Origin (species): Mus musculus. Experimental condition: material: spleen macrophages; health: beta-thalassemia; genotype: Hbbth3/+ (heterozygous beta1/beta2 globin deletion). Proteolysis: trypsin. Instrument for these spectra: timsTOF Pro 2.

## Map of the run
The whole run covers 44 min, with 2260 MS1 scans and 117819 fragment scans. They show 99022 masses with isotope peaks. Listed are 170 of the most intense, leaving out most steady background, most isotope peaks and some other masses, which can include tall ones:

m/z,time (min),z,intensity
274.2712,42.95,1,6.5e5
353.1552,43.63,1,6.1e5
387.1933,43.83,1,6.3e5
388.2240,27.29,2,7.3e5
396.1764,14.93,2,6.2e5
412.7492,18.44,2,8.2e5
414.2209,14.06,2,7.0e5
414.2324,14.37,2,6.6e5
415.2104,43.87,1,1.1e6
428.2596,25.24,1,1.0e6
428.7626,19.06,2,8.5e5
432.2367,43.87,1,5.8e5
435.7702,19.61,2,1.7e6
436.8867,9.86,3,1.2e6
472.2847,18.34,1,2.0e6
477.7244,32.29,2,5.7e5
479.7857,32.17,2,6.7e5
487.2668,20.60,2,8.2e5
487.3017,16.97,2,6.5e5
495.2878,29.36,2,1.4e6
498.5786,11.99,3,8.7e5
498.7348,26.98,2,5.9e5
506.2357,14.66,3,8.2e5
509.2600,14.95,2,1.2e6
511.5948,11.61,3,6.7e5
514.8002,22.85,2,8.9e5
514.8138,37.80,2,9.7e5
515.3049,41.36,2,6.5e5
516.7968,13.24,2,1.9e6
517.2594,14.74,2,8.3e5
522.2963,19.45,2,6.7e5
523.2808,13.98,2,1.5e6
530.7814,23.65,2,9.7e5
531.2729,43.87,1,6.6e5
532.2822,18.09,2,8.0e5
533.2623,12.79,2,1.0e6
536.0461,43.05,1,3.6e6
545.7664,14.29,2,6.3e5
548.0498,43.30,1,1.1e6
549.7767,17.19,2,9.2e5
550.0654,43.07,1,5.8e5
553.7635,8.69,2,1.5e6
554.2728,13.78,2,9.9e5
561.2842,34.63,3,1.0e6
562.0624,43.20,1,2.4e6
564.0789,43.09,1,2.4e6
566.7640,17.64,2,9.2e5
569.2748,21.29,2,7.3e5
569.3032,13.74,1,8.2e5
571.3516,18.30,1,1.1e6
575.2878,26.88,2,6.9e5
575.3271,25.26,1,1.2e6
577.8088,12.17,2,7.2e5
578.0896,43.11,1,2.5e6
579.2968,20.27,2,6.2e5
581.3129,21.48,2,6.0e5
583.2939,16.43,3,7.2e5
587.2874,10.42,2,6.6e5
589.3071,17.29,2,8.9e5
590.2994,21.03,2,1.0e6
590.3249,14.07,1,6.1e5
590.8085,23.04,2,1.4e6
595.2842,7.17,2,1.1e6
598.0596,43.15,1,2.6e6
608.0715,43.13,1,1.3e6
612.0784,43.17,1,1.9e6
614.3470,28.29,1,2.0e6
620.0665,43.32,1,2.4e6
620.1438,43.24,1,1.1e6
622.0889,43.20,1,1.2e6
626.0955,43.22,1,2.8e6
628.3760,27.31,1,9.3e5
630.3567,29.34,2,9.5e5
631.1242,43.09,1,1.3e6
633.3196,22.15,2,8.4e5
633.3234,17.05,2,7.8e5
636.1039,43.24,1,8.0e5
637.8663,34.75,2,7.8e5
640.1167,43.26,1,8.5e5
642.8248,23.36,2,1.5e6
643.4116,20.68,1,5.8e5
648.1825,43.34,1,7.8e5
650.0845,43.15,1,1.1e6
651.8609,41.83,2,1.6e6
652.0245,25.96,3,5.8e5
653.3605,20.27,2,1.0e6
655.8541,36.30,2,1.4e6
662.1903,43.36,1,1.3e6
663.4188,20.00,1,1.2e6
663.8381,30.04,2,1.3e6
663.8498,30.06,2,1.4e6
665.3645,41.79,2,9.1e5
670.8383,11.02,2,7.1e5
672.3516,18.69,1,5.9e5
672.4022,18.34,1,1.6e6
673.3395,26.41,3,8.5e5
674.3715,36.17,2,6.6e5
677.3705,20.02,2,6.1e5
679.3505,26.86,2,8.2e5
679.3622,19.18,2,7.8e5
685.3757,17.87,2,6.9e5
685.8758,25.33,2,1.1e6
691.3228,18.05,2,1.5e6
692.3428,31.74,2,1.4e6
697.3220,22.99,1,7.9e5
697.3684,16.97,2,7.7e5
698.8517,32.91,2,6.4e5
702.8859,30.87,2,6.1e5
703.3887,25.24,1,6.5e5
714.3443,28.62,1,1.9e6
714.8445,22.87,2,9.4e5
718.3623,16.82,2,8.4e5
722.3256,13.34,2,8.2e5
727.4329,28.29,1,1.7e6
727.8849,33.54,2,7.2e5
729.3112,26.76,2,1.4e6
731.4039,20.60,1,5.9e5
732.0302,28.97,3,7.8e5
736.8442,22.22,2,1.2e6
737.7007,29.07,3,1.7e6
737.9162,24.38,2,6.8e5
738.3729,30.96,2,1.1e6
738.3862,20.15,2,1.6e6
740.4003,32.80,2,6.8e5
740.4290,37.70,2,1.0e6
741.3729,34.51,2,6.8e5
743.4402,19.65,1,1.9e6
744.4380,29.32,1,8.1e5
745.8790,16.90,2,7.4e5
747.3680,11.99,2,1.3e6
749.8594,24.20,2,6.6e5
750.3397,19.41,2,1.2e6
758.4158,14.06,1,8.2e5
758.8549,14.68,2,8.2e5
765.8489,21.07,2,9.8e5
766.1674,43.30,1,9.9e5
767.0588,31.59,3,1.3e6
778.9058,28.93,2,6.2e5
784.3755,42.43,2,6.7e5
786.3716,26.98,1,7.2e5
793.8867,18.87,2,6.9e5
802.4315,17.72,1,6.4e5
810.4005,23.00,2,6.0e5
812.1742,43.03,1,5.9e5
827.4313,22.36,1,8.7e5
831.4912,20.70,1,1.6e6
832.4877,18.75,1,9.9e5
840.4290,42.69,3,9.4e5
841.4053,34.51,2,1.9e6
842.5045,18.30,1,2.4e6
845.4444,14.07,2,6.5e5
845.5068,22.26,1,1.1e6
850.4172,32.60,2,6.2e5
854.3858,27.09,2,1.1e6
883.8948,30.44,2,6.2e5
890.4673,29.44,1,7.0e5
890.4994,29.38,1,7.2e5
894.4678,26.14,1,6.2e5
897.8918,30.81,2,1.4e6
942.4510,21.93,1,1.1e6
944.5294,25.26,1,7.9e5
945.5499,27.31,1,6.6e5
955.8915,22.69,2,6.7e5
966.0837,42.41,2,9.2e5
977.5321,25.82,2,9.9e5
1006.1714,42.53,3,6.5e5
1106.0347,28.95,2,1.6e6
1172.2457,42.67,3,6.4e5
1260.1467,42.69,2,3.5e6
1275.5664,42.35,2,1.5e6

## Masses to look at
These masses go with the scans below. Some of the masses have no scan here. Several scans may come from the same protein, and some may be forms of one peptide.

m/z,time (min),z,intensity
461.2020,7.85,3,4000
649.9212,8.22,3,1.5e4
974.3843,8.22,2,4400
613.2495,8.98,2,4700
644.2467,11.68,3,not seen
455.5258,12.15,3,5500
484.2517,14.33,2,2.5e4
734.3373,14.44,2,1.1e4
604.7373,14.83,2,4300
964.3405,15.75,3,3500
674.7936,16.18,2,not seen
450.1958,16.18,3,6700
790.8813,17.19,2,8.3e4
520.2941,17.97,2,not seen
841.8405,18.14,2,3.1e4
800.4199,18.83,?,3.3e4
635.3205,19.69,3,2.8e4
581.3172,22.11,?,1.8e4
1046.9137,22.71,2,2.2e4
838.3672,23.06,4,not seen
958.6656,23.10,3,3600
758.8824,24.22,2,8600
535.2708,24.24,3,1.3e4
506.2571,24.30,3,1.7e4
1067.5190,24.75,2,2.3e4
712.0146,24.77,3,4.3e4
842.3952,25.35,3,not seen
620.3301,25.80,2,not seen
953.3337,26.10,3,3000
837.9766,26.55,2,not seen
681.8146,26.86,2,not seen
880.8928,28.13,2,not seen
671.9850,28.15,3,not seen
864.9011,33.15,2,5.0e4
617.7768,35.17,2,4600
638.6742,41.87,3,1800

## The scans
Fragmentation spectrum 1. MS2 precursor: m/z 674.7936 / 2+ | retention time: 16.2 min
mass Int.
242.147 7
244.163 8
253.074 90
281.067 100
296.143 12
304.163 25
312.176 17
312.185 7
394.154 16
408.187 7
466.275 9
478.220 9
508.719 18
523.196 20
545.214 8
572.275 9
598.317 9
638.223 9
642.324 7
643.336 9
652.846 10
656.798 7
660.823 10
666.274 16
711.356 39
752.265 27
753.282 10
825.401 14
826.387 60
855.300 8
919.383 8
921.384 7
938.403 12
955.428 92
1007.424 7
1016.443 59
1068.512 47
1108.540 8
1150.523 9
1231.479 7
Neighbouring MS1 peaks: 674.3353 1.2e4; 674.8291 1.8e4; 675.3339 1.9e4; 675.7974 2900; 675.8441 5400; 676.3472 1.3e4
Possible peptides:
1) C[+39.9949]HLEDNMYKR [likely, 75%]
2) another sequence or form [long shot, 25%]
Fragment assignments:
281.067,b(2)
955.428,y(7)
253.074,a(2)
826.387,y(6)
1068.512,y(8)
711.356,y(5)
752.265,b(6)
523.196,b(4)
666.274,prec-NH3++
394.154,b(3)
938.403,y(7)-NH3
466.275,y(3)
478.220,y(7)++
638.223,b(5)

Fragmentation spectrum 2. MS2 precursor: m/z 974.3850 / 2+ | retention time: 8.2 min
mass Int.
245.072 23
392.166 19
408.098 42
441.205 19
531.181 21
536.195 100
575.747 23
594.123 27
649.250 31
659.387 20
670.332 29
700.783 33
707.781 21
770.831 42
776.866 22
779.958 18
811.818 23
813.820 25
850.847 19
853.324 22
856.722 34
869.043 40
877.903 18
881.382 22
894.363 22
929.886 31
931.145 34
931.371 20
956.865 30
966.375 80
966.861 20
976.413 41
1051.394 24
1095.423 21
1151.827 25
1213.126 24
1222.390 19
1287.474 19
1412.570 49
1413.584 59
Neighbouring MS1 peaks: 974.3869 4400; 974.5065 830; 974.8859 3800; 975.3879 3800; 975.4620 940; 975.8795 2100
Possible peptides:
1) C[+57.0215]SC[+57.0215]KPGYEGSAC[+57.0215]QC[+57.0215]QR [very likely, 90%]
Fragment assignments:
536.195,b(4)
966.375,y(8)
1413.584,y(12) 13C
1412.570,y(12)
408.098,b(3)
770.831,y(13)++
649.250,y(11)-H2O++
853.324,b(7)
894.363,y(15)++
1095.423,y(9)
850.847,y(14)++

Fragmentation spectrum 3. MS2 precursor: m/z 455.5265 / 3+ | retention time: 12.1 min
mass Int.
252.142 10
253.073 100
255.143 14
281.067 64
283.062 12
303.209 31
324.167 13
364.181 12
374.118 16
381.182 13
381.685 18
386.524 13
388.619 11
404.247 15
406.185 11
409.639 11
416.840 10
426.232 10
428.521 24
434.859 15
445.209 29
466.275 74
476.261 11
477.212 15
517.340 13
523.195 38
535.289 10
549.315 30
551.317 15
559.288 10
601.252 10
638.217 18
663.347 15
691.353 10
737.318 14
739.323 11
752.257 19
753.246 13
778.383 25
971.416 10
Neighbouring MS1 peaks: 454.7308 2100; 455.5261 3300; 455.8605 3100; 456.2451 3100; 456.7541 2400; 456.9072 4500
Possible peptides:
1) C[+39.9949]HLEDNM[+15.9949]YKR [likely, 75%]
2) another sequence or form [long shot, 25%]
Fragment assignments:
253.073,a(2)
466.275,y(3)
281.067,b(2)
523.195,b(4)
303.209,y(2)
752.257,b(6)
638.217,b(5)
477.212,y(7)-H2O++
663.347,y(5)-CH4SO
364.181,y(5)++
971.416,y(7)

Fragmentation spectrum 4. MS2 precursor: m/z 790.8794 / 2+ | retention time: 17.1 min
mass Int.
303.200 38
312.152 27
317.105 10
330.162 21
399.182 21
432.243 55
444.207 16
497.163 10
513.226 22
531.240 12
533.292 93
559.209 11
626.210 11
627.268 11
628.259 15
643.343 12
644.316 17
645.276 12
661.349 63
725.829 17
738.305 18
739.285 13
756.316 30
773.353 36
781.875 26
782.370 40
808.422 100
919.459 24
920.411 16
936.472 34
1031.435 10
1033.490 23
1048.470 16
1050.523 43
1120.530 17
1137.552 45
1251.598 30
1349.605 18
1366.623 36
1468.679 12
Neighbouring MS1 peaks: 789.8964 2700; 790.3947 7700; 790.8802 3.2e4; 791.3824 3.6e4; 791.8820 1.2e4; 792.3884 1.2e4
Possible peptides:
1) LTDNSNQFQTEVGK [near certain, 99%]
Fragment assignments:
808.422,y(7)
533.292,y(5)
661.349,y(6)
432.243,y(4)
1137.552,y(10)
1050.523,y(9)
782.370,prec-NH3++
303.200,y(3)
1366.623,y(12)
773.353,b(7)
936.472,y(8)
1251.598,y(11)
756.316,b(7)-NH3
312.152,b(3)-H2O
781.875,prec-H2O++
919.459,y(8)-NH3
1033.490,y(9)-NH3
513.226,b(5)-H2O
330.162,b(3)
1349.605,y(12)-NH3
1120.530,y(10)-NH3
644.316,y(6)-NH3
725.829,y(13)-NH3++
1048.470,b(9)
444.207,b(4)
920.411,b(8)
628.259,b(6)-NH3
643.343,y(6)-H2O
645.276,b(6)
531.240,b(5)
627.268,b(6)-H2O
1031.435,b(9)-NH3

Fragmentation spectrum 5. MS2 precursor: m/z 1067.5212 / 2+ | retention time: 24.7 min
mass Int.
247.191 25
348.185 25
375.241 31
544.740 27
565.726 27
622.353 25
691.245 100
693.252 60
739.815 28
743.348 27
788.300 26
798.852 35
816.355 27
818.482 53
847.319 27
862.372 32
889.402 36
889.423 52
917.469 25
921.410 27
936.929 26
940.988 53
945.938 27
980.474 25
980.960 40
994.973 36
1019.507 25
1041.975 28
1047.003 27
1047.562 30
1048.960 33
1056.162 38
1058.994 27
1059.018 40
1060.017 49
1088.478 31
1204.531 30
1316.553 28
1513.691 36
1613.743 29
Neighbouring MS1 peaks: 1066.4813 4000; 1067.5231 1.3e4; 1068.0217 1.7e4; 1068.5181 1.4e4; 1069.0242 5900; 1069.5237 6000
Possible peptides:
1) SRGDC[+57.0215]DGVQINNPVTFQVK [very likely, 90%]
Fragment assignments:
691.245,b(6)
818.482,y(7)
1059.018,prec-NH3++
798.852,b(15)-NH3++
1088.478,b(10)
1613.743,b(15)
1316.553,b(12)
945.938,y(17)++
544.740,b(10)++
622.353,y(5)

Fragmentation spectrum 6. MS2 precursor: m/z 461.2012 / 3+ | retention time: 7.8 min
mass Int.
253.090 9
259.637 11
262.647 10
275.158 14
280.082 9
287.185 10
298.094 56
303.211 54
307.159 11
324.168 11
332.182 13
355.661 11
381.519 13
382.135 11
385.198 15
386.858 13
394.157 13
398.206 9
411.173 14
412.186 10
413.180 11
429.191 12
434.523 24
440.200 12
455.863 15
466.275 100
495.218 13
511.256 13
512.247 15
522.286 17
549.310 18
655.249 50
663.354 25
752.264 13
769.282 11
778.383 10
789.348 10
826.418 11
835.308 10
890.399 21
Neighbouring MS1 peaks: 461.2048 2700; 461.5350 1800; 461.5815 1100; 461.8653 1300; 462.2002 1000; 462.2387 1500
Possible peptides:
1) C[+57.0215]HLEDNM[+15.9949]YKR [near certain, 99%]
Fragment assignments:
466.275,y(3)
298.094,b(2)
303.211,y(2)
655.249,b(5)
663.354,y(5)-CH4SO
549.310,y(4)-CH4SO
411.173,b(3)
275.158,y(4)-CH4SO++
495.218,int HLED
752.264,b(6)-NH3
769.282,b(6)
413.180,y(6)-NH3++
307.159,y(4)++
355.661,y(5)-NH3++
280.082,b(2)-H2O

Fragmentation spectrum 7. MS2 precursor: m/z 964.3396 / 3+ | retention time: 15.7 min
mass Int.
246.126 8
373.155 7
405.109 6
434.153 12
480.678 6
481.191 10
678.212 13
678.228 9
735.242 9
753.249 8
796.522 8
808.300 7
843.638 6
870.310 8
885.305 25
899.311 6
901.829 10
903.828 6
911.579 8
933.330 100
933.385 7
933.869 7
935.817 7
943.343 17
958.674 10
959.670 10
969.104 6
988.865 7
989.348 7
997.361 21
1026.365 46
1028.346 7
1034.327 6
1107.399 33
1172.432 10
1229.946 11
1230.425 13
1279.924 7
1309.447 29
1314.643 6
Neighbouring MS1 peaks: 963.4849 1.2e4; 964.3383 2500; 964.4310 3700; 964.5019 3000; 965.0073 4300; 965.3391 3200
Possible peptides:
1) C[+57.0215]IC[+57.0215]DEGYQPPM[+15.9949]C[+57.0215]EDC[+57.0215]PSC[+57.0215]GSHC[+57.0215]R [very likely, 90%]
Fragment assignments:
933.330,y(15)++
1026.365,b(8)
1107.399,y(18)++
1309.447,y(21)++
997.361,y(16)++
943.343,y(8)-NH3
434.153,b(3)
958.674,prec-NH3+++
735.242,b(6)
678.228,b(5)
246.126,a(2)
405.109,int C[+57.0215]DE

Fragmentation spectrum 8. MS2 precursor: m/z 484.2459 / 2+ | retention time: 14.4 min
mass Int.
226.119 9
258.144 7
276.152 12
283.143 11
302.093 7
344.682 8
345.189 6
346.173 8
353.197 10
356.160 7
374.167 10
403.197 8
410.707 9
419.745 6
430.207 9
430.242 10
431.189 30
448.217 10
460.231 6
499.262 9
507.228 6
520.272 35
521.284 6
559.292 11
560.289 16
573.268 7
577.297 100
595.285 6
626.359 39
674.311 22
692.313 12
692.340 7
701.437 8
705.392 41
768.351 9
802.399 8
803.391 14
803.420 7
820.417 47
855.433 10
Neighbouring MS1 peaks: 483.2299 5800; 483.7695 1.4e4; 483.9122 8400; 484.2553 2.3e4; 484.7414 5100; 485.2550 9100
Possible peptides:
1) FDKGPFEK [near certain, 99%]
Fragment assignments:
577.297,y(5)
820.417,y(7)
705.392,y(6)
520.272,y(4)
431.189,b(4)-NH3
803.391,y(7)-NH3
276.152,y(2)
559.292,y(5)-H2O
448.217,b(4)
430.242,int KGPF
353.197,y(6)++
374.167,b(3)-NH3
430.207,b(4)-H2O
410.707,y(7)++
802.399,y(7)-H2O
344.682,y(6)-NH3++
692.340,b(6)
258.144,y(2)-H2O

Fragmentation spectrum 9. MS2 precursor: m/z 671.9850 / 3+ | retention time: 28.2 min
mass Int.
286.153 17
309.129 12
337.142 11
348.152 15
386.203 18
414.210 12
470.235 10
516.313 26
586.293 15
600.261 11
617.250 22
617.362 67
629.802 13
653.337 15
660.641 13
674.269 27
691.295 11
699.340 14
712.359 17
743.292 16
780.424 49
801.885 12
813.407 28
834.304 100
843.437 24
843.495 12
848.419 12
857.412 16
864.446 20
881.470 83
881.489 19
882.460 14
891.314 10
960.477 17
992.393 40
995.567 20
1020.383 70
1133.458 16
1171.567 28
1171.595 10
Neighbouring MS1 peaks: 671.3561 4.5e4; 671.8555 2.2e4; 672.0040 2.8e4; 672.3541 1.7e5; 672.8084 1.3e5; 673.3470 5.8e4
Possible peptides:
1) ERDSEGC[+57.0215]WITYTLQQK [near certain, 99%]
Fragment assignments:
834.304,b(7)
881.470,y(7)
1020.383,b(8)
617.362,y(5)
780.424,y(6)
992.393,a(8)
674.269,b(6)
516.313,y(4)
617.250,b(5)
864.446,y(7)-NH3
386.203,y(3)-NH3
286.153,b(2)
1133.458,b(9)
699.340,y(11)++
309.129,b(5)++
Probable second peptide in the scan: VWQLGSSSPNFTLEGHEK/3 at m/z 672.66, with b(3) 414.210, y(4) 470.235, y(6) 712.359, y(7) 813.407, y(8) 960.477, y(10) 1171.567

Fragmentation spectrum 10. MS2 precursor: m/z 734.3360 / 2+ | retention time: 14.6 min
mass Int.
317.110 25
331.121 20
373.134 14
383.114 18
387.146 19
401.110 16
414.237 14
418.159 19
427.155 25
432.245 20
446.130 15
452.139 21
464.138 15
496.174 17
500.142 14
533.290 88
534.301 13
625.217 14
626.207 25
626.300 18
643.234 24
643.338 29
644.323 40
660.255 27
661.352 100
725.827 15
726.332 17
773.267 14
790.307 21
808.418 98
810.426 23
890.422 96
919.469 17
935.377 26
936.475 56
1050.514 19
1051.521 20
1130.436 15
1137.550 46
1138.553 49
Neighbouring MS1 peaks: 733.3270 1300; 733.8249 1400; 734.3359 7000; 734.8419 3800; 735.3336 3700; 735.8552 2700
Compared with scan 4, the neutral mass is about 113.09 Da lighter. The peaks in common include that scan's y(4), y(5), y(6), y(7), y(8), y(9) and y(10). Shifted by that mass: scan 4's b(4) to 331.121 (b(3) here), b(5) to 418.159 (b(4) here), b(7) to 660.255 (b(6) here), b(9) to 935.377 (b(8) here).
Possible peptides:
1) TDNSNQFQTEVGK [near certain, 99%]
Fragment assignments:
661.352,y(6)
808.418,y(7)
533.290,y(5)
936.475,y(8)
1138.553,y(10) 13C
1137.550,y(10)
644.323,y(6)-NH3
643.338,y(6)-H2O
660.255,b(6)
935.377,b(8)
317.110,int DNS
643.234,b(6)-NH3
790.307,b(7)-NH3
1051.521,y(9) 13C
331.121,b(3)
432.245,y(4)
418.159,b(4)
1050.514,y(9)
626.300,y(11)++
726.332,prec-NH3++ 13C
725.827,prec-NH3++
414.237,y(4)-H2O

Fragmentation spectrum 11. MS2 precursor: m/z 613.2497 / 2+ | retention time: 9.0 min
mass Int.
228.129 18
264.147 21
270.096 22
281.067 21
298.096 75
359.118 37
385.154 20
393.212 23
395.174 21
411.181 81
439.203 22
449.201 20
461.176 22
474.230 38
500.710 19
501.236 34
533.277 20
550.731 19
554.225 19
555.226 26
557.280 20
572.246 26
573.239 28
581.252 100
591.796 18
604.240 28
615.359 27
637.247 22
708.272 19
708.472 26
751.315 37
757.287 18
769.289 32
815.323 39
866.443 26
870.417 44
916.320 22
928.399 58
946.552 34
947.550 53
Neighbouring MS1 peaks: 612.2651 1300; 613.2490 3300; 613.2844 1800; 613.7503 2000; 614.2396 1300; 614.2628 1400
Relative to scan 6, the neutral mass is about 156.10 Da lighter. Recurring here: scan 6's b(2), b(3) and b(6).
Possible peptides:
1) C[+57.0215]HLEDNM[+15.9949]YK [near certain, 99%]
Fragment assignments:
581.252,prec-CH4SO++
411.181,b(3)
298.096,b(2)
928.399,y(7)
815.323,y(6)
359.118,int EDN
769.289,b(6)
604.240,prec-H2O++
393.212,y(3)-CH4SO
637.247,b(5)-H2O
439.203,y(3)-H2O
916.320,b(7)
385.154,b(6)++
554.225,y(4)-NH3

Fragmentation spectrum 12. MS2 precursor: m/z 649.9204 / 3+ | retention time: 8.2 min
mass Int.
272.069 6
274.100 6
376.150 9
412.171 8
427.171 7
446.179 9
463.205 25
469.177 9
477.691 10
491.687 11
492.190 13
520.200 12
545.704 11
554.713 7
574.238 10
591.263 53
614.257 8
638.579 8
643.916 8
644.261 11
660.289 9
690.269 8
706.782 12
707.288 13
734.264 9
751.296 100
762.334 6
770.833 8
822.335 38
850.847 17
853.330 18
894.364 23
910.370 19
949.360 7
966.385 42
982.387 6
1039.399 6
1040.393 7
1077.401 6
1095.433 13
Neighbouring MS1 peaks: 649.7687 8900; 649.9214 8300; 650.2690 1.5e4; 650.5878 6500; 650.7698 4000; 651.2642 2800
Same neutral mass as scan 2, at another charge and at about the same time. Recurring here: that scan's b(7), y(8), y(9), y(13)++, y(14)++ and y(15)++.
Possible peptides:
1) C[+57.0215]SC[+57.0215]KPGYEGSAC[+57.0215]QC[+57.0215]QR [near certain, 99%]
Fragment assignments:
751.296,y(5)
591.263,y(4)
966.385,y(8)
822.335,y(6)
463.205,y(3)
894.364,y(15)++
853.330,b(7)
850.847,y(14)++
707.288,y(12)++ 13C
492.190,b(8)++ 13C
1095.433,y(9)
706.782,y(12)++
520.200,b(9)++
491.687,b(8)++
574.238,y(4)-NH3
734.264,y(5)-NH3
446.179,y(3)-NH3
376.150,y(5)++
690.269,b(6)
770.833,y(13)++
643.916,prec-H2O+++
427.171,b(7)++
554.713,b(10)-H2O++
949.360,y(8)-NH3
1040.393,b(9) 13C
274.100,int EGS
1039.399,b(9)
1077.401,y(9)-H2O
982.387,b(8)

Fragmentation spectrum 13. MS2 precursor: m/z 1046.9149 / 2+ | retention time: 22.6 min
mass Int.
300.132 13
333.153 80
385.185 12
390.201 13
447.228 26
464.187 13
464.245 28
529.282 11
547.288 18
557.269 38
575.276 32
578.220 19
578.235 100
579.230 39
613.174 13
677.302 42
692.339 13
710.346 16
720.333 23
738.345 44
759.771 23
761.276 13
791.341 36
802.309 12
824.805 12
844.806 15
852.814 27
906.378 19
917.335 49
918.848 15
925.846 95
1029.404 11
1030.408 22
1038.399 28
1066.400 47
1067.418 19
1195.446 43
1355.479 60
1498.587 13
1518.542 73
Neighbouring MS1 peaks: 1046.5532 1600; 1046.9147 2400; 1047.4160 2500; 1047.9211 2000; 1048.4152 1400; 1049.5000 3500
Possible peptides:
1) EIFGQYC[+57.0215]EC[+57.0215]DNVNC[+57.0215]ER [near certain, 99%]
Fragment assignments:
578.235,y(4)
925.846,y(14)++
333.153,int FGQ
1518.542,y(11)
1355.479,y(10)
917.335,y(14)-NH3++
1066.400,y(8)
738.345,b(6)
1195.446,y(9)
677.302,y(5)
557.269,b(5)-H2O
791.341,y(6)
575.276,b(5)
1038.399,prec-NH3++
447.228,b(4)
720.333,b(6)-H2O
759.771,y(11)++
906.378,y(7)
547.288,a(5)
710.346,a(6)
613.174,int YC[+57.0215]EC[+57.0215]
390.201,b(3)
464.187,y(3)

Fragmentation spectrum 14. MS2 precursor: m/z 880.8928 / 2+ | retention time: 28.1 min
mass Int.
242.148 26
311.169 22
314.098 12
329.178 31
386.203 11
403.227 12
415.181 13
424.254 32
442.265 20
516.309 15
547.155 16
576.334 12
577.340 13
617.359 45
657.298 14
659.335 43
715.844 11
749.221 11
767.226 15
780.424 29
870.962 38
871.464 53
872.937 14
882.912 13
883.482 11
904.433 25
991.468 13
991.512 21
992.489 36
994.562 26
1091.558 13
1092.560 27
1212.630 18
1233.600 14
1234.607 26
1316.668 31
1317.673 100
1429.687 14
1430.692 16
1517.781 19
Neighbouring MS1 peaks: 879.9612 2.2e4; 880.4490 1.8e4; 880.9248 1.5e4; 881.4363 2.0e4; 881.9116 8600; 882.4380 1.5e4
Relative to scan 9, the neutral mass is about 253.16 Da lighter. The peaks in common include that scan's y(4), y(5) and y(6). Moved by the same mass: scan 9's b(8) to 767.226 (b(6) here).
Possible peptides:
1) DSEGC[+57.0215]W[+31.9898]ITYTLQQK [very likely, 90%]
Fragment assignments:
617.359,y(5)
780.424,y(6)
994.562,y(8)
1212.630,y(9)
1430.692,y(11) 13C
516.309,y(4)
767.226,b(6)
1429.687,y(11)
314.098,b(3)-H2O
403.227,y(3)
749.221,b(6)-H2O
386.203,y(3)-NH3

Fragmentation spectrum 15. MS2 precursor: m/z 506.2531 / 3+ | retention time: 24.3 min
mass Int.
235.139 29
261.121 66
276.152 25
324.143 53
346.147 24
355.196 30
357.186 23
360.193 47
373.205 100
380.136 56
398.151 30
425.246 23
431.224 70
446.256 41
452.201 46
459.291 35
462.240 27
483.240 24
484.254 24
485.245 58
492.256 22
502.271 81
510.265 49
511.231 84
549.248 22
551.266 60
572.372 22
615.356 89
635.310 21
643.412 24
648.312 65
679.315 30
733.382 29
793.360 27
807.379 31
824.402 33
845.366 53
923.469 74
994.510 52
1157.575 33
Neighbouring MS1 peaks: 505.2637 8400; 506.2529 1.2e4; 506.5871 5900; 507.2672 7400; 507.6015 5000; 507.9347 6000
Possible peptides:
1) YPVYAVQWHPEK [near certain, 99%]
Fragment assignments:
373.205,y(3)
923.469,y(7)
431.224,int PVYA
261.121,b(2)
551.266,int VQWH
994.510,y(8)
510.265,y(4)
360.193,b(3)
452.201,int QWH
1157.575,y(9)
824.402,y(6)
807.379,y(6)-NH3
679.315,y(5)-NH3
355.196,y(3)-H2O
462.240,y(7)++
276.152,y(2)
492.256,y(4)-H2O

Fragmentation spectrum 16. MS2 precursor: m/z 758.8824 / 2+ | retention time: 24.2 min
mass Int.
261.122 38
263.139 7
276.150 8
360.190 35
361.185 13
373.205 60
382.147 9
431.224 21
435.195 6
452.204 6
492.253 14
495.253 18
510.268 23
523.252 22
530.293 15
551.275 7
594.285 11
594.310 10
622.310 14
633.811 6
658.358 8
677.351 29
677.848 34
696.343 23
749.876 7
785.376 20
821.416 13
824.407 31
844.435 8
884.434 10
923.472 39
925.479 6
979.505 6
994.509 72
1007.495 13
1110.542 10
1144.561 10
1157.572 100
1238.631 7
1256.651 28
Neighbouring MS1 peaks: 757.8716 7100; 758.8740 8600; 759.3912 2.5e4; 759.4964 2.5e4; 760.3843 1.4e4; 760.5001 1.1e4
The same neutral mass as scan 15, at another charge and at about the same time. Shared peaks include scan 15's b(3), y(2), y(3), y(4), y(6), y(7), y(8) and y(9).
Possible peptides:
1) YPVYAVQWHPEK [near certain, 99%]
Fragment assignments:
1157.572,y(9)
994.509,y(8)
373.205,y(3)
923.472,y(7)
261.122,b(2)
360.190,b(3)
677.848,y(11)++ 13C
824.407,y(6)
677.351,y(11)++
1256.651,y(10)
696.343,y(5)
510.268,y(4)
523.252,b(4)
530.293,int PVYAV
492.253,y(4)-H2O
821.416,b(7)
1007.495,b(8)
594.285,b(5)
1144.561,b(9)
276.150,y(2)
658.358,int PVYAVQ
749.876,prec-H2O++
1238.631,y(10)-H2O
263.139,int VY
452.204,int QWH
979.505,a(8)

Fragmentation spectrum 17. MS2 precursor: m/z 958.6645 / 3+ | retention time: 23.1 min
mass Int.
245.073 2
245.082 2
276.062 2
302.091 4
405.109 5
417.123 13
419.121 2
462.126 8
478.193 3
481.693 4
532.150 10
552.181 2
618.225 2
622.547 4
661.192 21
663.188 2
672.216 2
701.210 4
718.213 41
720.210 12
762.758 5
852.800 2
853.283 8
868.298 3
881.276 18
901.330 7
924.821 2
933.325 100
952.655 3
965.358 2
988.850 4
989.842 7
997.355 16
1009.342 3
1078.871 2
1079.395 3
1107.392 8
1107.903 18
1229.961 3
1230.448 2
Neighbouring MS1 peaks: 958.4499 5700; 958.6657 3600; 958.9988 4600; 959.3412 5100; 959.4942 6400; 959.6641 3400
Possible peptides:
1) C[+39.9949]IC[+57.0215]DEGYQPPM[+15.9949]C[+57.0215]EDC[+57.0215]PSC[+57.0215]GSHC[+57.0215]R [long shot, 35%]
2) another sequence or form [likely, 65%]
Fragment assignments:
933.325,y(15)++
718.213,b(6)
661.192,b(5)
881.276,b(7)
1107.903,y(18)++ 13C
997.355,y(16)++
417.123,b(3)
532.150,b(4)
853.283,a(7)
462.126,int C[+57.0215]DEG
1107.392,y(18)++
901.330,y(15)-CH4SO++
405.109,int C[+57.0215]DE
762.758,y(12)++
988.850,y(16)-NH3++
478.193,int EGYQ
952.655,prec-H2O+++
1009.342,b(8)
924.821,y(15)-NH3++
618.225,y(10)++
1078.871,y(17)++
276.062,int C[+57.0215]D
965.358,y(16)-CH4SO++

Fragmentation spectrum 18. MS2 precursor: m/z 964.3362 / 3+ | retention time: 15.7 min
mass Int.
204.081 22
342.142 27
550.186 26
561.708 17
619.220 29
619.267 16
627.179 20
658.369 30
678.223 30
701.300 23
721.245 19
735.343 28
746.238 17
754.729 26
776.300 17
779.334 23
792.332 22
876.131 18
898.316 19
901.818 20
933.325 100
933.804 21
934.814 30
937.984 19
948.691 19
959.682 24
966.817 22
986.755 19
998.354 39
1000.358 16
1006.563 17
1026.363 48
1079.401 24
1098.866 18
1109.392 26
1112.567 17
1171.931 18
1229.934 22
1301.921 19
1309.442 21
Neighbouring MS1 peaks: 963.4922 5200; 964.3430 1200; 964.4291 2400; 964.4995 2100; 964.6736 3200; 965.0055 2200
The same precursor as scan 7 and at about the same time. Recurring here: that scan's b(5), b(8), y(15)++ and y(21)++.
Possible peptides:
1) C[+57.0215]IC[+57.0215]DEGYQPPM[+15.9949]C[+57.0215]EDC[+57.0215]PSC[+57.0215]GSHC[+57.0215]R [very likely, 90%]
Fragment assignments:
933.325,y(15)++
1026.363,b(8)
678.223,b(5)
1309.442,y(21)++
898.316,b(7)
1098.866,y(18)-NH3++
1171.931,y(19)++
776.300,y(6)

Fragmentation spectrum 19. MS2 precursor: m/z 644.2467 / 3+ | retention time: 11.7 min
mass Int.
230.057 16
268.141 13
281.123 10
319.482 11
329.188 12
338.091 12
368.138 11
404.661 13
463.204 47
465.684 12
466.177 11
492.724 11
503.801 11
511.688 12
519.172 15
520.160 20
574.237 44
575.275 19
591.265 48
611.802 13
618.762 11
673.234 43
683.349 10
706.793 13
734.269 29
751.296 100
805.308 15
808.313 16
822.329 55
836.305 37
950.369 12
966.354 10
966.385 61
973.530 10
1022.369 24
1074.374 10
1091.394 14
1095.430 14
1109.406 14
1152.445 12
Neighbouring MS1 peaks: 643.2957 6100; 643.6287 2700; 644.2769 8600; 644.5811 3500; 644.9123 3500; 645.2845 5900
Against scan 12, the neutral mass is about 17.02 Da lighter. Recurring here: scan 12's y(3), y(4), y(5), y(6), y(8), y(9) and y(12)++. Moved by the same mass, divided by the ion's charge: scan 12's b(7) to 836.305, b(9) to 1022.369, b(9)++ to 511.688.
Possible peptides:
1) C[+39.9949]SC[+57.0215]KPGYEGSAC[+57.0215]QC[+57.0215]QR [likely, 70%]
2) another sequence or form [long shot, 30%]
Fragment assignments:
751.296,y(5)
966.385,y(8)
822.329,y(6)
591.265,y(4)
463.204,y(3)
574.237,y(4)-NH3
836.305,b(7)
734.269,y(5)-NH3
1022.369,b(9)
520.160,int AC[+57.0215]QC[+57.0215]
808.313,a(7)
805.308,y(6)-NH3
519.172,b(4)
1095.430,y(9)
1109.406,b(10)
1091.394,b(10)-H2O
706.793,y(12)++
511.688,b(9)++

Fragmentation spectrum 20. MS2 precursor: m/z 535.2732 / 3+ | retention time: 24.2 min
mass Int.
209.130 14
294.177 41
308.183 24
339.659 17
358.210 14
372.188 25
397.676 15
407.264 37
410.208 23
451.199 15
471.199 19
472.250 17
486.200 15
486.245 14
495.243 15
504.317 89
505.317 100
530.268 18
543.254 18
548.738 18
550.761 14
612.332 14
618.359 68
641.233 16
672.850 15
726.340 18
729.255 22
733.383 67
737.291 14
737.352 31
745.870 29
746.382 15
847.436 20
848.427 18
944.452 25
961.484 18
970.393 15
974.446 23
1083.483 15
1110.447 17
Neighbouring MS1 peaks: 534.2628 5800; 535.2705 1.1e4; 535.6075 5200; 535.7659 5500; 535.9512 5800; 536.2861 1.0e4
Possible peptides:
1) LKSQWNNDNPLFK [near certain, 99%]
Fragment assignments:
504.317,y(4)
618.359,y(5)
733.383,y(6)
294.177,y(2)
407.264,y(3)
737.352,y(12)-NH3++
745.870,y(12)++
944.452,y(8)-NH3
847.436,y(7)
530.268,int KSQW
961.484,y(8)
1083.483,b(9)-NH3
358.210,int PLF
550.761,b(9)++

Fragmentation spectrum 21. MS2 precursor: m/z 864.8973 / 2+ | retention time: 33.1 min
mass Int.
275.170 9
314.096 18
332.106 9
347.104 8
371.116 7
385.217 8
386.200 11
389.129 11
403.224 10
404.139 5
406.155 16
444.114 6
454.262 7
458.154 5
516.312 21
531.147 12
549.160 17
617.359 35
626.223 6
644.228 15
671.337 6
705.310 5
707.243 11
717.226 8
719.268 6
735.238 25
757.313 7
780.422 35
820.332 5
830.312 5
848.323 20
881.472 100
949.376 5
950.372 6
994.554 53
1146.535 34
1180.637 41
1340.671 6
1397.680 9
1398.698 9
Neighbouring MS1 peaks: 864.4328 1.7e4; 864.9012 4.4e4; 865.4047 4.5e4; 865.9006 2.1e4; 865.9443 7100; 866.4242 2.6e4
Against scan 14, this peptide measures about 31.99 Da lighter. Recurring here: scan 14's y(3), y(4), y(5), y(6) and y(8). Shifted by that mass: scan 14's b(6) to 735.238, y(9) to 1180.637, y(11) to 1397.680.
Possible peptides:
1) DSEGC[+57.0215]WITYTLQQK [near certain, 99%]
Fragment assignments:
881.472,y(7)
994.554,y(8)
1180.637,y(9)
780.422,y(6)
617.359,y(5)
735.238,b(6)
516.312,y(4)
848.323,b(7)
314.096,b(3)-H2O
549.160,b(5)
531.147,b(5)-H2O
389.129,b(4)
707.243,a(6)
386.200,y(3)-NH3
403.224,y(3)
1397.680,y(11)
275.170,y(2)
332.106,b(3)
385.217,y(3)-H2O
717.226,b(6)-H2O
371.116,b(4)-H2O
950.372,b(8) 13C
1340.671,y(10)
949.376,b(8)
830.312,b(7)-H2O
820.332,a(7)
404.139,int GC[+57.0215]W

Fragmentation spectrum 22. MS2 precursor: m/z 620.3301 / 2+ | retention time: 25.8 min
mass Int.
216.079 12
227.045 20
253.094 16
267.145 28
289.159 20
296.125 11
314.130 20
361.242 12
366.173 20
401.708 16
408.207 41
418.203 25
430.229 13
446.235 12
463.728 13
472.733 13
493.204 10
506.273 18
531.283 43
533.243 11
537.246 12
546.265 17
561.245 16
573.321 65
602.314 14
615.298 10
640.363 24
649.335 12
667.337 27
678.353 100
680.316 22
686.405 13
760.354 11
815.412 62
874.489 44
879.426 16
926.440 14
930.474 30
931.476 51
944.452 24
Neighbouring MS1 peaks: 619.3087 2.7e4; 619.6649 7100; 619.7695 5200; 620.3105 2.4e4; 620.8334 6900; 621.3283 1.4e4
Possible peptides:
1) LDHSTLPDTLK [near certain, 99%]
Fragment assignments:
573.321,y(5)
874.489,y(8)
667.337,b(6)
366.173,b(3)
506.273,y(9)++
879.426,b(8)
686.405,y(6)
361.242,y(3)
649.335,b(6)-H2O

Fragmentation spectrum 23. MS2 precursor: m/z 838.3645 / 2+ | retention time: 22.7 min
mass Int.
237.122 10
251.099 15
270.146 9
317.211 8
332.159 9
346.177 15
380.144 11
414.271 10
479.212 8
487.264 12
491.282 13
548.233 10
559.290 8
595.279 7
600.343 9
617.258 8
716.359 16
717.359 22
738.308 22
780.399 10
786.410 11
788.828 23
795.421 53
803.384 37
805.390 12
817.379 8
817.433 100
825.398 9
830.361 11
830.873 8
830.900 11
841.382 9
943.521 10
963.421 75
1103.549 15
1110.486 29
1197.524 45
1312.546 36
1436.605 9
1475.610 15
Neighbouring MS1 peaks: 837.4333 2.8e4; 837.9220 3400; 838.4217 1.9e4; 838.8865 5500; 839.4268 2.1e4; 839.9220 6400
Possible peptides:
1) VTYDSFC[+57.0215]SN[-17.0265]GASSIGK [likely, 70%]
2) another sequence or form [long shot, 30%]
Fragment assignments:
963.421,y(10)
1197.524,y(12)
803.384,y(9)
1312.546,y(13)
1110.486,y(11)
788.828,y(15)++
738.308,y(14)++
716.359,y(8)
346.177,b(3)-H2O
1475.610,y(14)
491.282,y(5)
380.144,int TYD
548.233,b(5)-H2O
479.212,b(4)

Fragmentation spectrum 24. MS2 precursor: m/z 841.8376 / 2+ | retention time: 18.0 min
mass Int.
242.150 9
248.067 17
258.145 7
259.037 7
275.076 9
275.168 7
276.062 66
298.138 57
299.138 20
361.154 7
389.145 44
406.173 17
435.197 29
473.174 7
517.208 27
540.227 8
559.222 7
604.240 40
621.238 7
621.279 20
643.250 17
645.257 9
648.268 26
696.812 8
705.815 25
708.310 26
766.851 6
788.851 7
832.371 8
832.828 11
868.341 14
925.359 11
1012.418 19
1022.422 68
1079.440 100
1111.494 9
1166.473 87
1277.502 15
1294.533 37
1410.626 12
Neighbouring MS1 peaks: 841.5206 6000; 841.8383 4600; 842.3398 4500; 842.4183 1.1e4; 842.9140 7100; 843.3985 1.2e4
Possible peptides:
1) DC[+57.0215]IQSGPGC[+57.0215]SWC[+57.0215]QK [near certain, 99%]
Fragment assignments:
1079.440,y(9)
1166.473,y(10)
1022.422,y(8)
276.062,b(2)
389.145,b(3)
604.240,b(5)
1294.533,y(11)
435.197,y(3)
517.208,b(4)
708.310,y(5)
621.279,y(4)
248.067,a(2)
643.250,b(6)-H2O
1277.502,y(11)-NH3
868.341,y(6)
925.359,y(7)
832.828,prec-H2O++
242.150,int IQ
540.227,y(9)++
258.145,y(2)-NH3
275.168,y(2)
361.154,a(3)

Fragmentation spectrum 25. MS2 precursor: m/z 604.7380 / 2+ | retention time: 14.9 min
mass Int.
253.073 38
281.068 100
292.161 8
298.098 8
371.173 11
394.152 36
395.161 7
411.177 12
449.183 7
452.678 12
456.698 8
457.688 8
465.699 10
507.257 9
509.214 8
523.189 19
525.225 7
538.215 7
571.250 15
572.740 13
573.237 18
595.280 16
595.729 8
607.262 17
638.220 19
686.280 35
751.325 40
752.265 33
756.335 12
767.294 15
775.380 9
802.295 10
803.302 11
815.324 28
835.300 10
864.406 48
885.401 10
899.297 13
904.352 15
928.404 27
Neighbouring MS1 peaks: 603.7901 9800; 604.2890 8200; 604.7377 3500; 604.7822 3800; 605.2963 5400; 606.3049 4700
Against scan 11, this peptide measures about 17.02 Da lighter. The peaks in common include that scan's y(6) and y(7). Moved by the same mass: scan 11's b(2) to 281.068, b(3) to 394.152, b(6) to 752.265, b(7) to 899.297.
Possible peptides:
1) C[+39.9949]HLEDNM[+15.9949]YK [likely, 75%]
2) another sequence or form [long shot, 25%]
Fragment assignments:
281.068,b(2)
864.406,y(7)-CH4SO
751.325,y(6)-CH4SO
253.073,a(2)
394.152,b(3)
686.280,y(5)
752.265,b(6)
815.324,y(6)
928.404,y(7)
523.189,b(4)
638.220,b(5)
573.237,prec-CH4SO++ 13C
571.250,y(4)
572.740,prec-CH4SO++
899.297,b(7)
835.300,b(7)-CH4SO
507.257,y(4)-CH4SO
595.729,prec-H2O++

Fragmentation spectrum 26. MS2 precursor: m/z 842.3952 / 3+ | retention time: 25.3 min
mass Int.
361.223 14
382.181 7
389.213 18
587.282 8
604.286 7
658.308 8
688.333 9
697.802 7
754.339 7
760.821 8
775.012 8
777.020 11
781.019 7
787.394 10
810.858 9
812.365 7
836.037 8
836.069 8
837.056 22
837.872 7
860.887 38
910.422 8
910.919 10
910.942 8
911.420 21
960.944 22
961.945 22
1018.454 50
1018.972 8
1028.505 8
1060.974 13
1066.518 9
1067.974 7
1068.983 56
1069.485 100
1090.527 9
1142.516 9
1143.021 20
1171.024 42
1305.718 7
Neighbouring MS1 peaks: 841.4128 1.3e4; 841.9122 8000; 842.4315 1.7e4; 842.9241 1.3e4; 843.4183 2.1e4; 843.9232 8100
Possible peptides:
1) ALGFTDTVTVQVRPQC[+57.0215]EC[+57.0215]QC[+57.0215]R [very likely, 90%]
Fragment assignments:
1069.485,y(17)++ 13C
1068.983,y(17)++
1018.454,y(16)++
1171.024,y(19)++
860.887,y(13)++
960.944,y(15)++
1143.021,y(18)++ 13C
389.213,b(4)
361.223,a(4)
787.394,b(8)-H2O
910.919,y(14)++ 13C
688.333,b(7)-H2O
1142.516,y(18)++
760.821,y(11)++
587.282,b(6)-H2O
910.422,y(14)++
781.019,y(19)+++

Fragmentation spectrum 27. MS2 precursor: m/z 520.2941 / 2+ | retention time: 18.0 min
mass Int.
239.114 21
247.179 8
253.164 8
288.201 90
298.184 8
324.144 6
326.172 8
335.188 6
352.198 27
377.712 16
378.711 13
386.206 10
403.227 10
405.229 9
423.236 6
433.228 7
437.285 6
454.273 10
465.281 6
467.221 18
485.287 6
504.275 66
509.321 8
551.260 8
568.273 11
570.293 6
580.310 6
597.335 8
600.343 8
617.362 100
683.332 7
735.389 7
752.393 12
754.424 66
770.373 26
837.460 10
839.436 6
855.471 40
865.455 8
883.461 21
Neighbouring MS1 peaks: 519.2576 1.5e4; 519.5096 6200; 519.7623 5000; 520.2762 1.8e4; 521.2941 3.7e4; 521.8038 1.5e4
Possible peptides:
1) ALTHLTDLR [near certain, 99%]
Fragment assignments:
617.362,y(5)
288.201,y(2)
754.424,y(6)
504.275,y(4)
855.471,y(7)
352.198,int LTH
239.114,int TH
467.221,int HLTD
377.712,y(6)++
752.393,b(7)
403.227,y(3)
386.206,y(3)-NH3
837.460,y(7)-H2O
405.229,b(4)-H2O
600.343,y(5)-NH3
423.236,b(4)
465.281,int LTHL

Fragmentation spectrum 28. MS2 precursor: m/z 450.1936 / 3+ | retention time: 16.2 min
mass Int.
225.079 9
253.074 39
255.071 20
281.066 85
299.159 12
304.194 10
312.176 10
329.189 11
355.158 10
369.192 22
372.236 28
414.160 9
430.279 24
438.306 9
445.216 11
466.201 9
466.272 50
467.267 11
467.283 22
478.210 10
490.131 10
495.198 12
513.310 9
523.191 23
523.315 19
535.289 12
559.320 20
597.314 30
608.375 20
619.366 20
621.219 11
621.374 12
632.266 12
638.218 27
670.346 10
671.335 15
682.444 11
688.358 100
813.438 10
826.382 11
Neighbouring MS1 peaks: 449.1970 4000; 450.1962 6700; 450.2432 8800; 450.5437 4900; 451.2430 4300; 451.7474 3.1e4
Possible peptides:
1) C[+39.9949]HLEDNMYKR [likely, 70%]
2) another sequence or form [long shot, 30%]
Fragment assignments:
281.066,b(2)
466.272,y(3)
253.074,a(2)
597.314,y(4)
638.218,b(5)
523.191,b(4)
495.198,a(4)
299.159,y(4)++
826.382,y(6)
478.210,y(7)++

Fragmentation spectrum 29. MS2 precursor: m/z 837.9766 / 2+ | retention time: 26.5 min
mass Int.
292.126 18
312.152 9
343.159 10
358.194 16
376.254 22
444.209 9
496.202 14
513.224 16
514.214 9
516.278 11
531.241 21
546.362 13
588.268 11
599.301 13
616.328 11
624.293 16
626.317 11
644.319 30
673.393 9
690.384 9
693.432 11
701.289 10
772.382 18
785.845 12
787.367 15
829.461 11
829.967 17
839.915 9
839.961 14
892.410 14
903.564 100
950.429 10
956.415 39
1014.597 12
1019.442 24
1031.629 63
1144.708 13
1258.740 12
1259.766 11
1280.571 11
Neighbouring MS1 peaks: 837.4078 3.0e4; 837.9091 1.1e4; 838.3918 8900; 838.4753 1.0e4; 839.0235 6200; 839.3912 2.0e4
Possible peptides:
1) LSESNIQPIFAVTKK [near certain, 99%]
Fragment assignments:
903.564,y(8)
1031.629,y(9)
644.319,b(6)
376.254,y(3)
531.241,b(5)
772.382,b(7)
829.967,prec-NH3++ 13C
513.224,b(5)-H2O
1144.708,y(10)
546.362,y(5)
1258.740,y(11)
1014.597,y(9)-NH3
829.461,prec-NH3++
616.328,a(6)
626.317,b(6)-H2O
693.432,y(6)
312.152,b(3)-H2O
444.209,int ESNI
514.214,b(5)-NH3
673.393,y(12)++

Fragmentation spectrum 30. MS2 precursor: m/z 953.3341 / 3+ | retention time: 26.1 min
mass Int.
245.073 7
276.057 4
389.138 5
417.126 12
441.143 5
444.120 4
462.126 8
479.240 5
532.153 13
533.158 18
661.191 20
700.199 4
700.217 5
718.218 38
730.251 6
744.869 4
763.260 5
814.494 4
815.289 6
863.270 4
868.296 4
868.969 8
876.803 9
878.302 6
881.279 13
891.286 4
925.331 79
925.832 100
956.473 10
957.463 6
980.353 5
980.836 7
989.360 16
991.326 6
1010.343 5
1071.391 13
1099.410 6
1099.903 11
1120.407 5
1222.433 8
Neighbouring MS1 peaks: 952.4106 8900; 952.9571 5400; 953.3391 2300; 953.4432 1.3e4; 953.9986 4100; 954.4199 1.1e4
Possible peptides:
1) C[+39.9949]IC[+57.0215]DEGYQPPMC[+57.0215]EDC[+57.0215]PSC[+57.0215]GSHC[+57.0215]R [toss-up, 40%]
2) another sequence or form [toss-up, 60%]
Fragment assignments:
925.832,y(15)++ 13C
925.331,y(15)++
718.218,b(6)
661.191,b(5)
989.360,y(16)++
881.279,b(7)
532.153,b(4)
417.126,b(3)
1099.903,y(18)++ 13C
876.803,y(14)++
462.126,int C[+57.0215]DEG
730.251,int PPMC[+57.0215]ED
991.326,b(8)-H2O
1099.410,y(18)++
1120.407,y(9)
980.353,y(16)-H2O++
863.270,b(7)-H2O
868.296,y(14)-NH3++
700.199,b(6)-H2O

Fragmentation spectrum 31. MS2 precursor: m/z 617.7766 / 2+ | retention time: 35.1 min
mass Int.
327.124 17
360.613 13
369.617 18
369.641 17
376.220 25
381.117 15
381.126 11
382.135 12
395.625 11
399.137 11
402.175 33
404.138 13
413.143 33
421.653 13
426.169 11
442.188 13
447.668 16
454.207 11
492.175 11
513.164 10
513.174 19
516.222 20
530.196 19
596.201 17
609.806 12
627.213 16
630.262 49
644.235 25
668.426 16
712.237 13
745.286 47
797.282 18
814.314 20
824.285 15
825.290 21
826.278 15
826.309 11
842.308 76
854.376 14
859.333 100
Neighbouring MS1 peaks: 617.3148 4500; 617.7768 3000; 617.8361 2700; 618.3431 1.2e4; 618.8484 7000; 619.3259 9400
Possible peptides:
1) SQWNNDNPLF [near certain, 98%]
Fragment assignments:
859.333,b(7)
842.308,b(7)-NH3
630.262,b(5)
745.286,b(6)
402.175,b(3)
376.220,y(3)
516.222,b(4)
530.196,int WNND

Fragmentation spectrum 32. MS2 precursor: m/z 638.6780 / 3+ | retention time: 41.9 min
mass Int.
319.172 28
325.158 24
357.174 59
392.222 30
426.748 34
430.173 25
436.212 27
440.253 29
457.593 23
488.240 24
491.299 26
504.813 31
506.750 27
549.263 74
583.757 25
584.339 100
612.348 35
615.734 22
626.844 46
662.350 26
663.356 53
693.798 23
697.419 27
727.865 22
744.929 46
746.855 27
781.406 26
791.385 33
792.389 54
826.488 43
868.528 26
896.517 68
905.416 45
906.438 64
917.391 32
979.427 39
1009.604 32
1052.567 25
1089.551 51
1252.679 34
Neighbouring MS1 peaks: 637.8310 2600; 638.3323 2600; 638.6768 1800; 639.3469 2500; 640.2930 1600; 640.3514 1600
Possible peptides:
1) KLGGDLLQALNEITESGR [near certain, 99%]
Fragment assignments:
584.339,b(6)
549.263,y(5)
896.517,b(9)
357.174,int LNE
1089.551,y(10)
626.844,b(12)++
905.416,y(8)
1252.679,b(12)
791.385,y(7)
1009.604,b(10)
440.253,b(9)-NH3++
319.172,y(3)
697.419,b(7)
662.350,y(6)
868.528,a(9)

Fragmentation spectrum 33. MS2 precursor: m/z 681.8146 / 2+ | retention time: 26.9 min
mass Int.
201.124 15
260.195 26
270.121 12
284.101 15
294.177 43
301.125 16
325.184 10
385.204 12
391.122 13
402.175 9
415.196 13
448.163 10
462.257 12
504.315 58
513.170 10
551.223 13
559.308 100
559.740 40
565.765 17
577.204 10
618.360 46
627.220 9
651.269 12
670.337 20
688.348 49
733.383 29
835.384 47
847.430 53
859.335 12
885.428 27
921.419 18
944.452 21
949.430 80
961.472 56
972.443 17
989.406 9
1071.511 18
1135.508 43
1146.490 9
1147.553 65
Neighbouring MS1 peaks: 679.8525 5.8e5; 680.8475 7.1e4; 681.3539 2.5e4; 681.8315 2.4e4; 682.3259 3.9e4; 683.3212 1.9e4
Compared with scan 20, this peptide measures about 241.18 Da lighter. Recurring here: that scan's y(2), y(4), y(5), y(6), y(7) and y(8).
Possible peptides:
1) SQWNNDNPLFK [very likely, 90%]
Fragment assignments:
1147.553,y(9)
504.315,y(4)
961.472,y(8)
847.430,y(7)
618.360,y(5)
294.177,y(2)
733.383,y(6)
944.452,y(8)-NH3
565.765,y(9)-NH3++
859.335,b(7)
325.184,int NPL
402.175,b(3)
Probable second peptide in the scan: DIWNM[+15.9949]EPSDLK/2 at m/z 682.31, with y(2) 260.195, b(3) 415.196, y(4) 462.257, y(5) 559.308, y(6) 688.348, y(7) 835.384, y(8) 949.430, b(8) 989.406, y(9) 1135.508

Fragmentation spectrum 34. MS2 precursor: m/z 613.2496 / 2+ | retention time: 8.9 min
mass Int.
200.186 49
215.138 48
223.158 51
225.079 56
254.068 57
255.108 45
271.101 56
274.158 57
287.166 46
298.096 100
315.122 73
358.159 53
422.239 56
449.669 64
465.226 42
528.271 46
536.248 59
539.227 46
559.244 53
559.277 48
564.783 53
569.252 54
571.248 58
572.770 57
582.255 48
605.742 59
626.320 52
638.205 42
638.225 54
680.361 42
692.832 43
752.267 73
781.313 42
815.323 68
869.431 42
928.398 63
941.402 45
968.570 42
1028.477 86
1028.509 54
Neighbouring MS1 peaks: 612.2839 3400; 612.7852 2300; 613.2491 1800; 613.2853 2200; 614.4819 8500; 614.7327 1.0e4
The same precursor as scan 11 and at about the same time. Shared peaks include scan 11's b(2), y(6) and y(7).
Possible peptides:
1) C[+57.0215]HLEDNM[+15.9949]YK [very likely, 90%]
Fragment assignments:
298.096,b(2)
752.267,b(6)-NH3
815.323,y(6)
449.669,b(7)-H2O++
928.398,y(7)
571.248,y(4)

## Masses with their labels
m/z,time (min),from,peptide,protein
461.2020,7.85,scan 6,C[+57.0215]HLEDNM[+15.9949]YKR,Itgb2
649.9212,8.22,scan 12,C[+57.0215]SC[+57.0215]KPGYEGSAC[+57.0215]QC[+57.0215]QR,Itgb2
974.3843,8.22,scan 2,C[+57.0215]SC[+57.0215]KPGYEGSAC[+57.0215]QC[+57.0215]QR,Itgb2
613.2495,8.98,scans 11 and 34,C[+57.0215]HLEDNM[+15.9949]YK,Itgb2
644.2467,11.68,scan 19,C[+39.9949]SC[+57.0215]KPGYEGSAC[+57.0215]QC[+57.0215]QR (uncertain),"Itgb2, if the peptide is right"
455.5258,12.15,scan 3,C[+39.9949]HLEDNM[+15.9949]YKR (uncertain),"Itgb2, if the peptide is right"
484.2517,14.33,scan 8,FDKGPFEK,Itgb2
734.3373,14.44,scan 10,TDNSNQFQTEVGK,Itgb2
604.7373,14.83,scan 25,C[+39.9949]HLEDNM[+15.9949]YK (uncertain),"Itgb2, if the peptide is right"
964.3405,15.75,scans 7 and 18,C[+57.0215]IC[+57.0215]DEGYQPPM[+15.9949]C[+57.0215]EDC[+57.0215]PSC[+57.0215]GSHC[+57.0215]R,Itgb2
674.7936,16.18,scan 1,C[+39.9949]HLEDNMYKR (uncertain),"Itgb2, if the peptide is right"
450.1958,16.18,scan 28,C[+39.9949]HLEDNMYKR (uncertain),"Itgb2, if the peptide is right"
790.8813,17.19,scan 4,LTDNSNQFQTEVGK,Itgb2
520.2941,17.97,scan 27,ALTHLTDLR,Itgb2
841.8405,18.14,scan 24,DC[+57.0215]IQSGPGC[+57.0215]SWC[+57.0215]QK,Itgb2
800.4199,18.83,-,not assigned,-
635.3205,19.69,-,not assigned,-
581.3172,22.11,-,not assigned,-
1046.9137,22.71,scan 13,EIFGQYC[+57.0215]EC[+57.0215]DNVNC[+57.0215]ER,Itgb2
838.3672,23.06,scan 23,VTYDSFC[+57.0215]SN[-17.0265]GASSIGK (uncertain),"Itgb2, if the peptide is right"
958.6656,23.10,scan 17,C[+39.9949]IC[+57.0215]DEGYQPPM[+15.9949]C[+57.0215]EDC[+57.0215]PSC[+57.0215]GSHC[+57.0215]R (only a guess),"Itgb2, if the peptide is right"
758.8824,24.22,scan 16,YPVYAVQWHPEK,Ggh
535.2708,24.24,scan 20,LKSQWNNDNPLFK,Itgb2
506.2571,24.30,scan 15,YPVYAVQWHPEK,Ggh
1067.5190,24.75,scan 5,SRGDC[+57.0215]DGVQINNPVTFQVK,Itgb2
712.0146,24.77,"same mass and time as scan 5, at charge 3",SRGDC[+57.0215]DGVQINNPVTFQVK,Itgb2
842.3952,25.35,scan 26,ALGFTDTVTVQVRPQC[+57.0215]EC[+57.0215]QC[+57.0215]R,Itgb2
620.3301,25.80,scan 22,LDHSTLPDTLK,Itgb2
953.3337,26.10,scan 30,C[+39.9949]IC[+57.0215]DEGYQPPMC[+57.0215]EDC[+57.0215]PSC[+57.0215]GSHC[+57.0215]R (only a guess),"Itgb2, if the peptide is right"
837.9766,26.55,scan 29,LSESNIQPIFAVTKK,Itgb2
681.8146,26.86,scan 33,SQWNNDNPLFK,Itgb2
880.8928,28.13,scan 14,DSEGC[+57.0215]W[+31.9898]ITYTLQQK,Itgb2
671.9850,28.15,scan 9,ERDSEGC[+57.0215]WITYTLQQK,Itgb2
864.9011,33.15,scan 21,DSEGC[+57.0215]WITYTLQQK,Itgb2
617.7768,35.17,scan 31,SQWNNDNPLF,Itgb2
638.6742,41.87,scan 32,KLGGDLLQALNEITESGR,Itgb2

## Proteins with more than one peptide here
- Scans 2, 4, 5, 6, 7, 8, 9, 10, 11, 12, 13, 14, 18, 20, 21, 22, 24, 26, 27, 29, 31, 32, 33 and 34: 20 peptides of Integrin beta-2 (Itgb2, P11835). These scans cover residues 36-49, 149-166, 211-224, 287-296, 312-326, 370-380, 397-415, 431-451, 529-544, 563-578, 602-624, 636-643, 666-681, 727-735 and 745-757 of its 771 residues. Scans 1, 3, 17, 19, 23, 25, 28 and 30 may belong here too.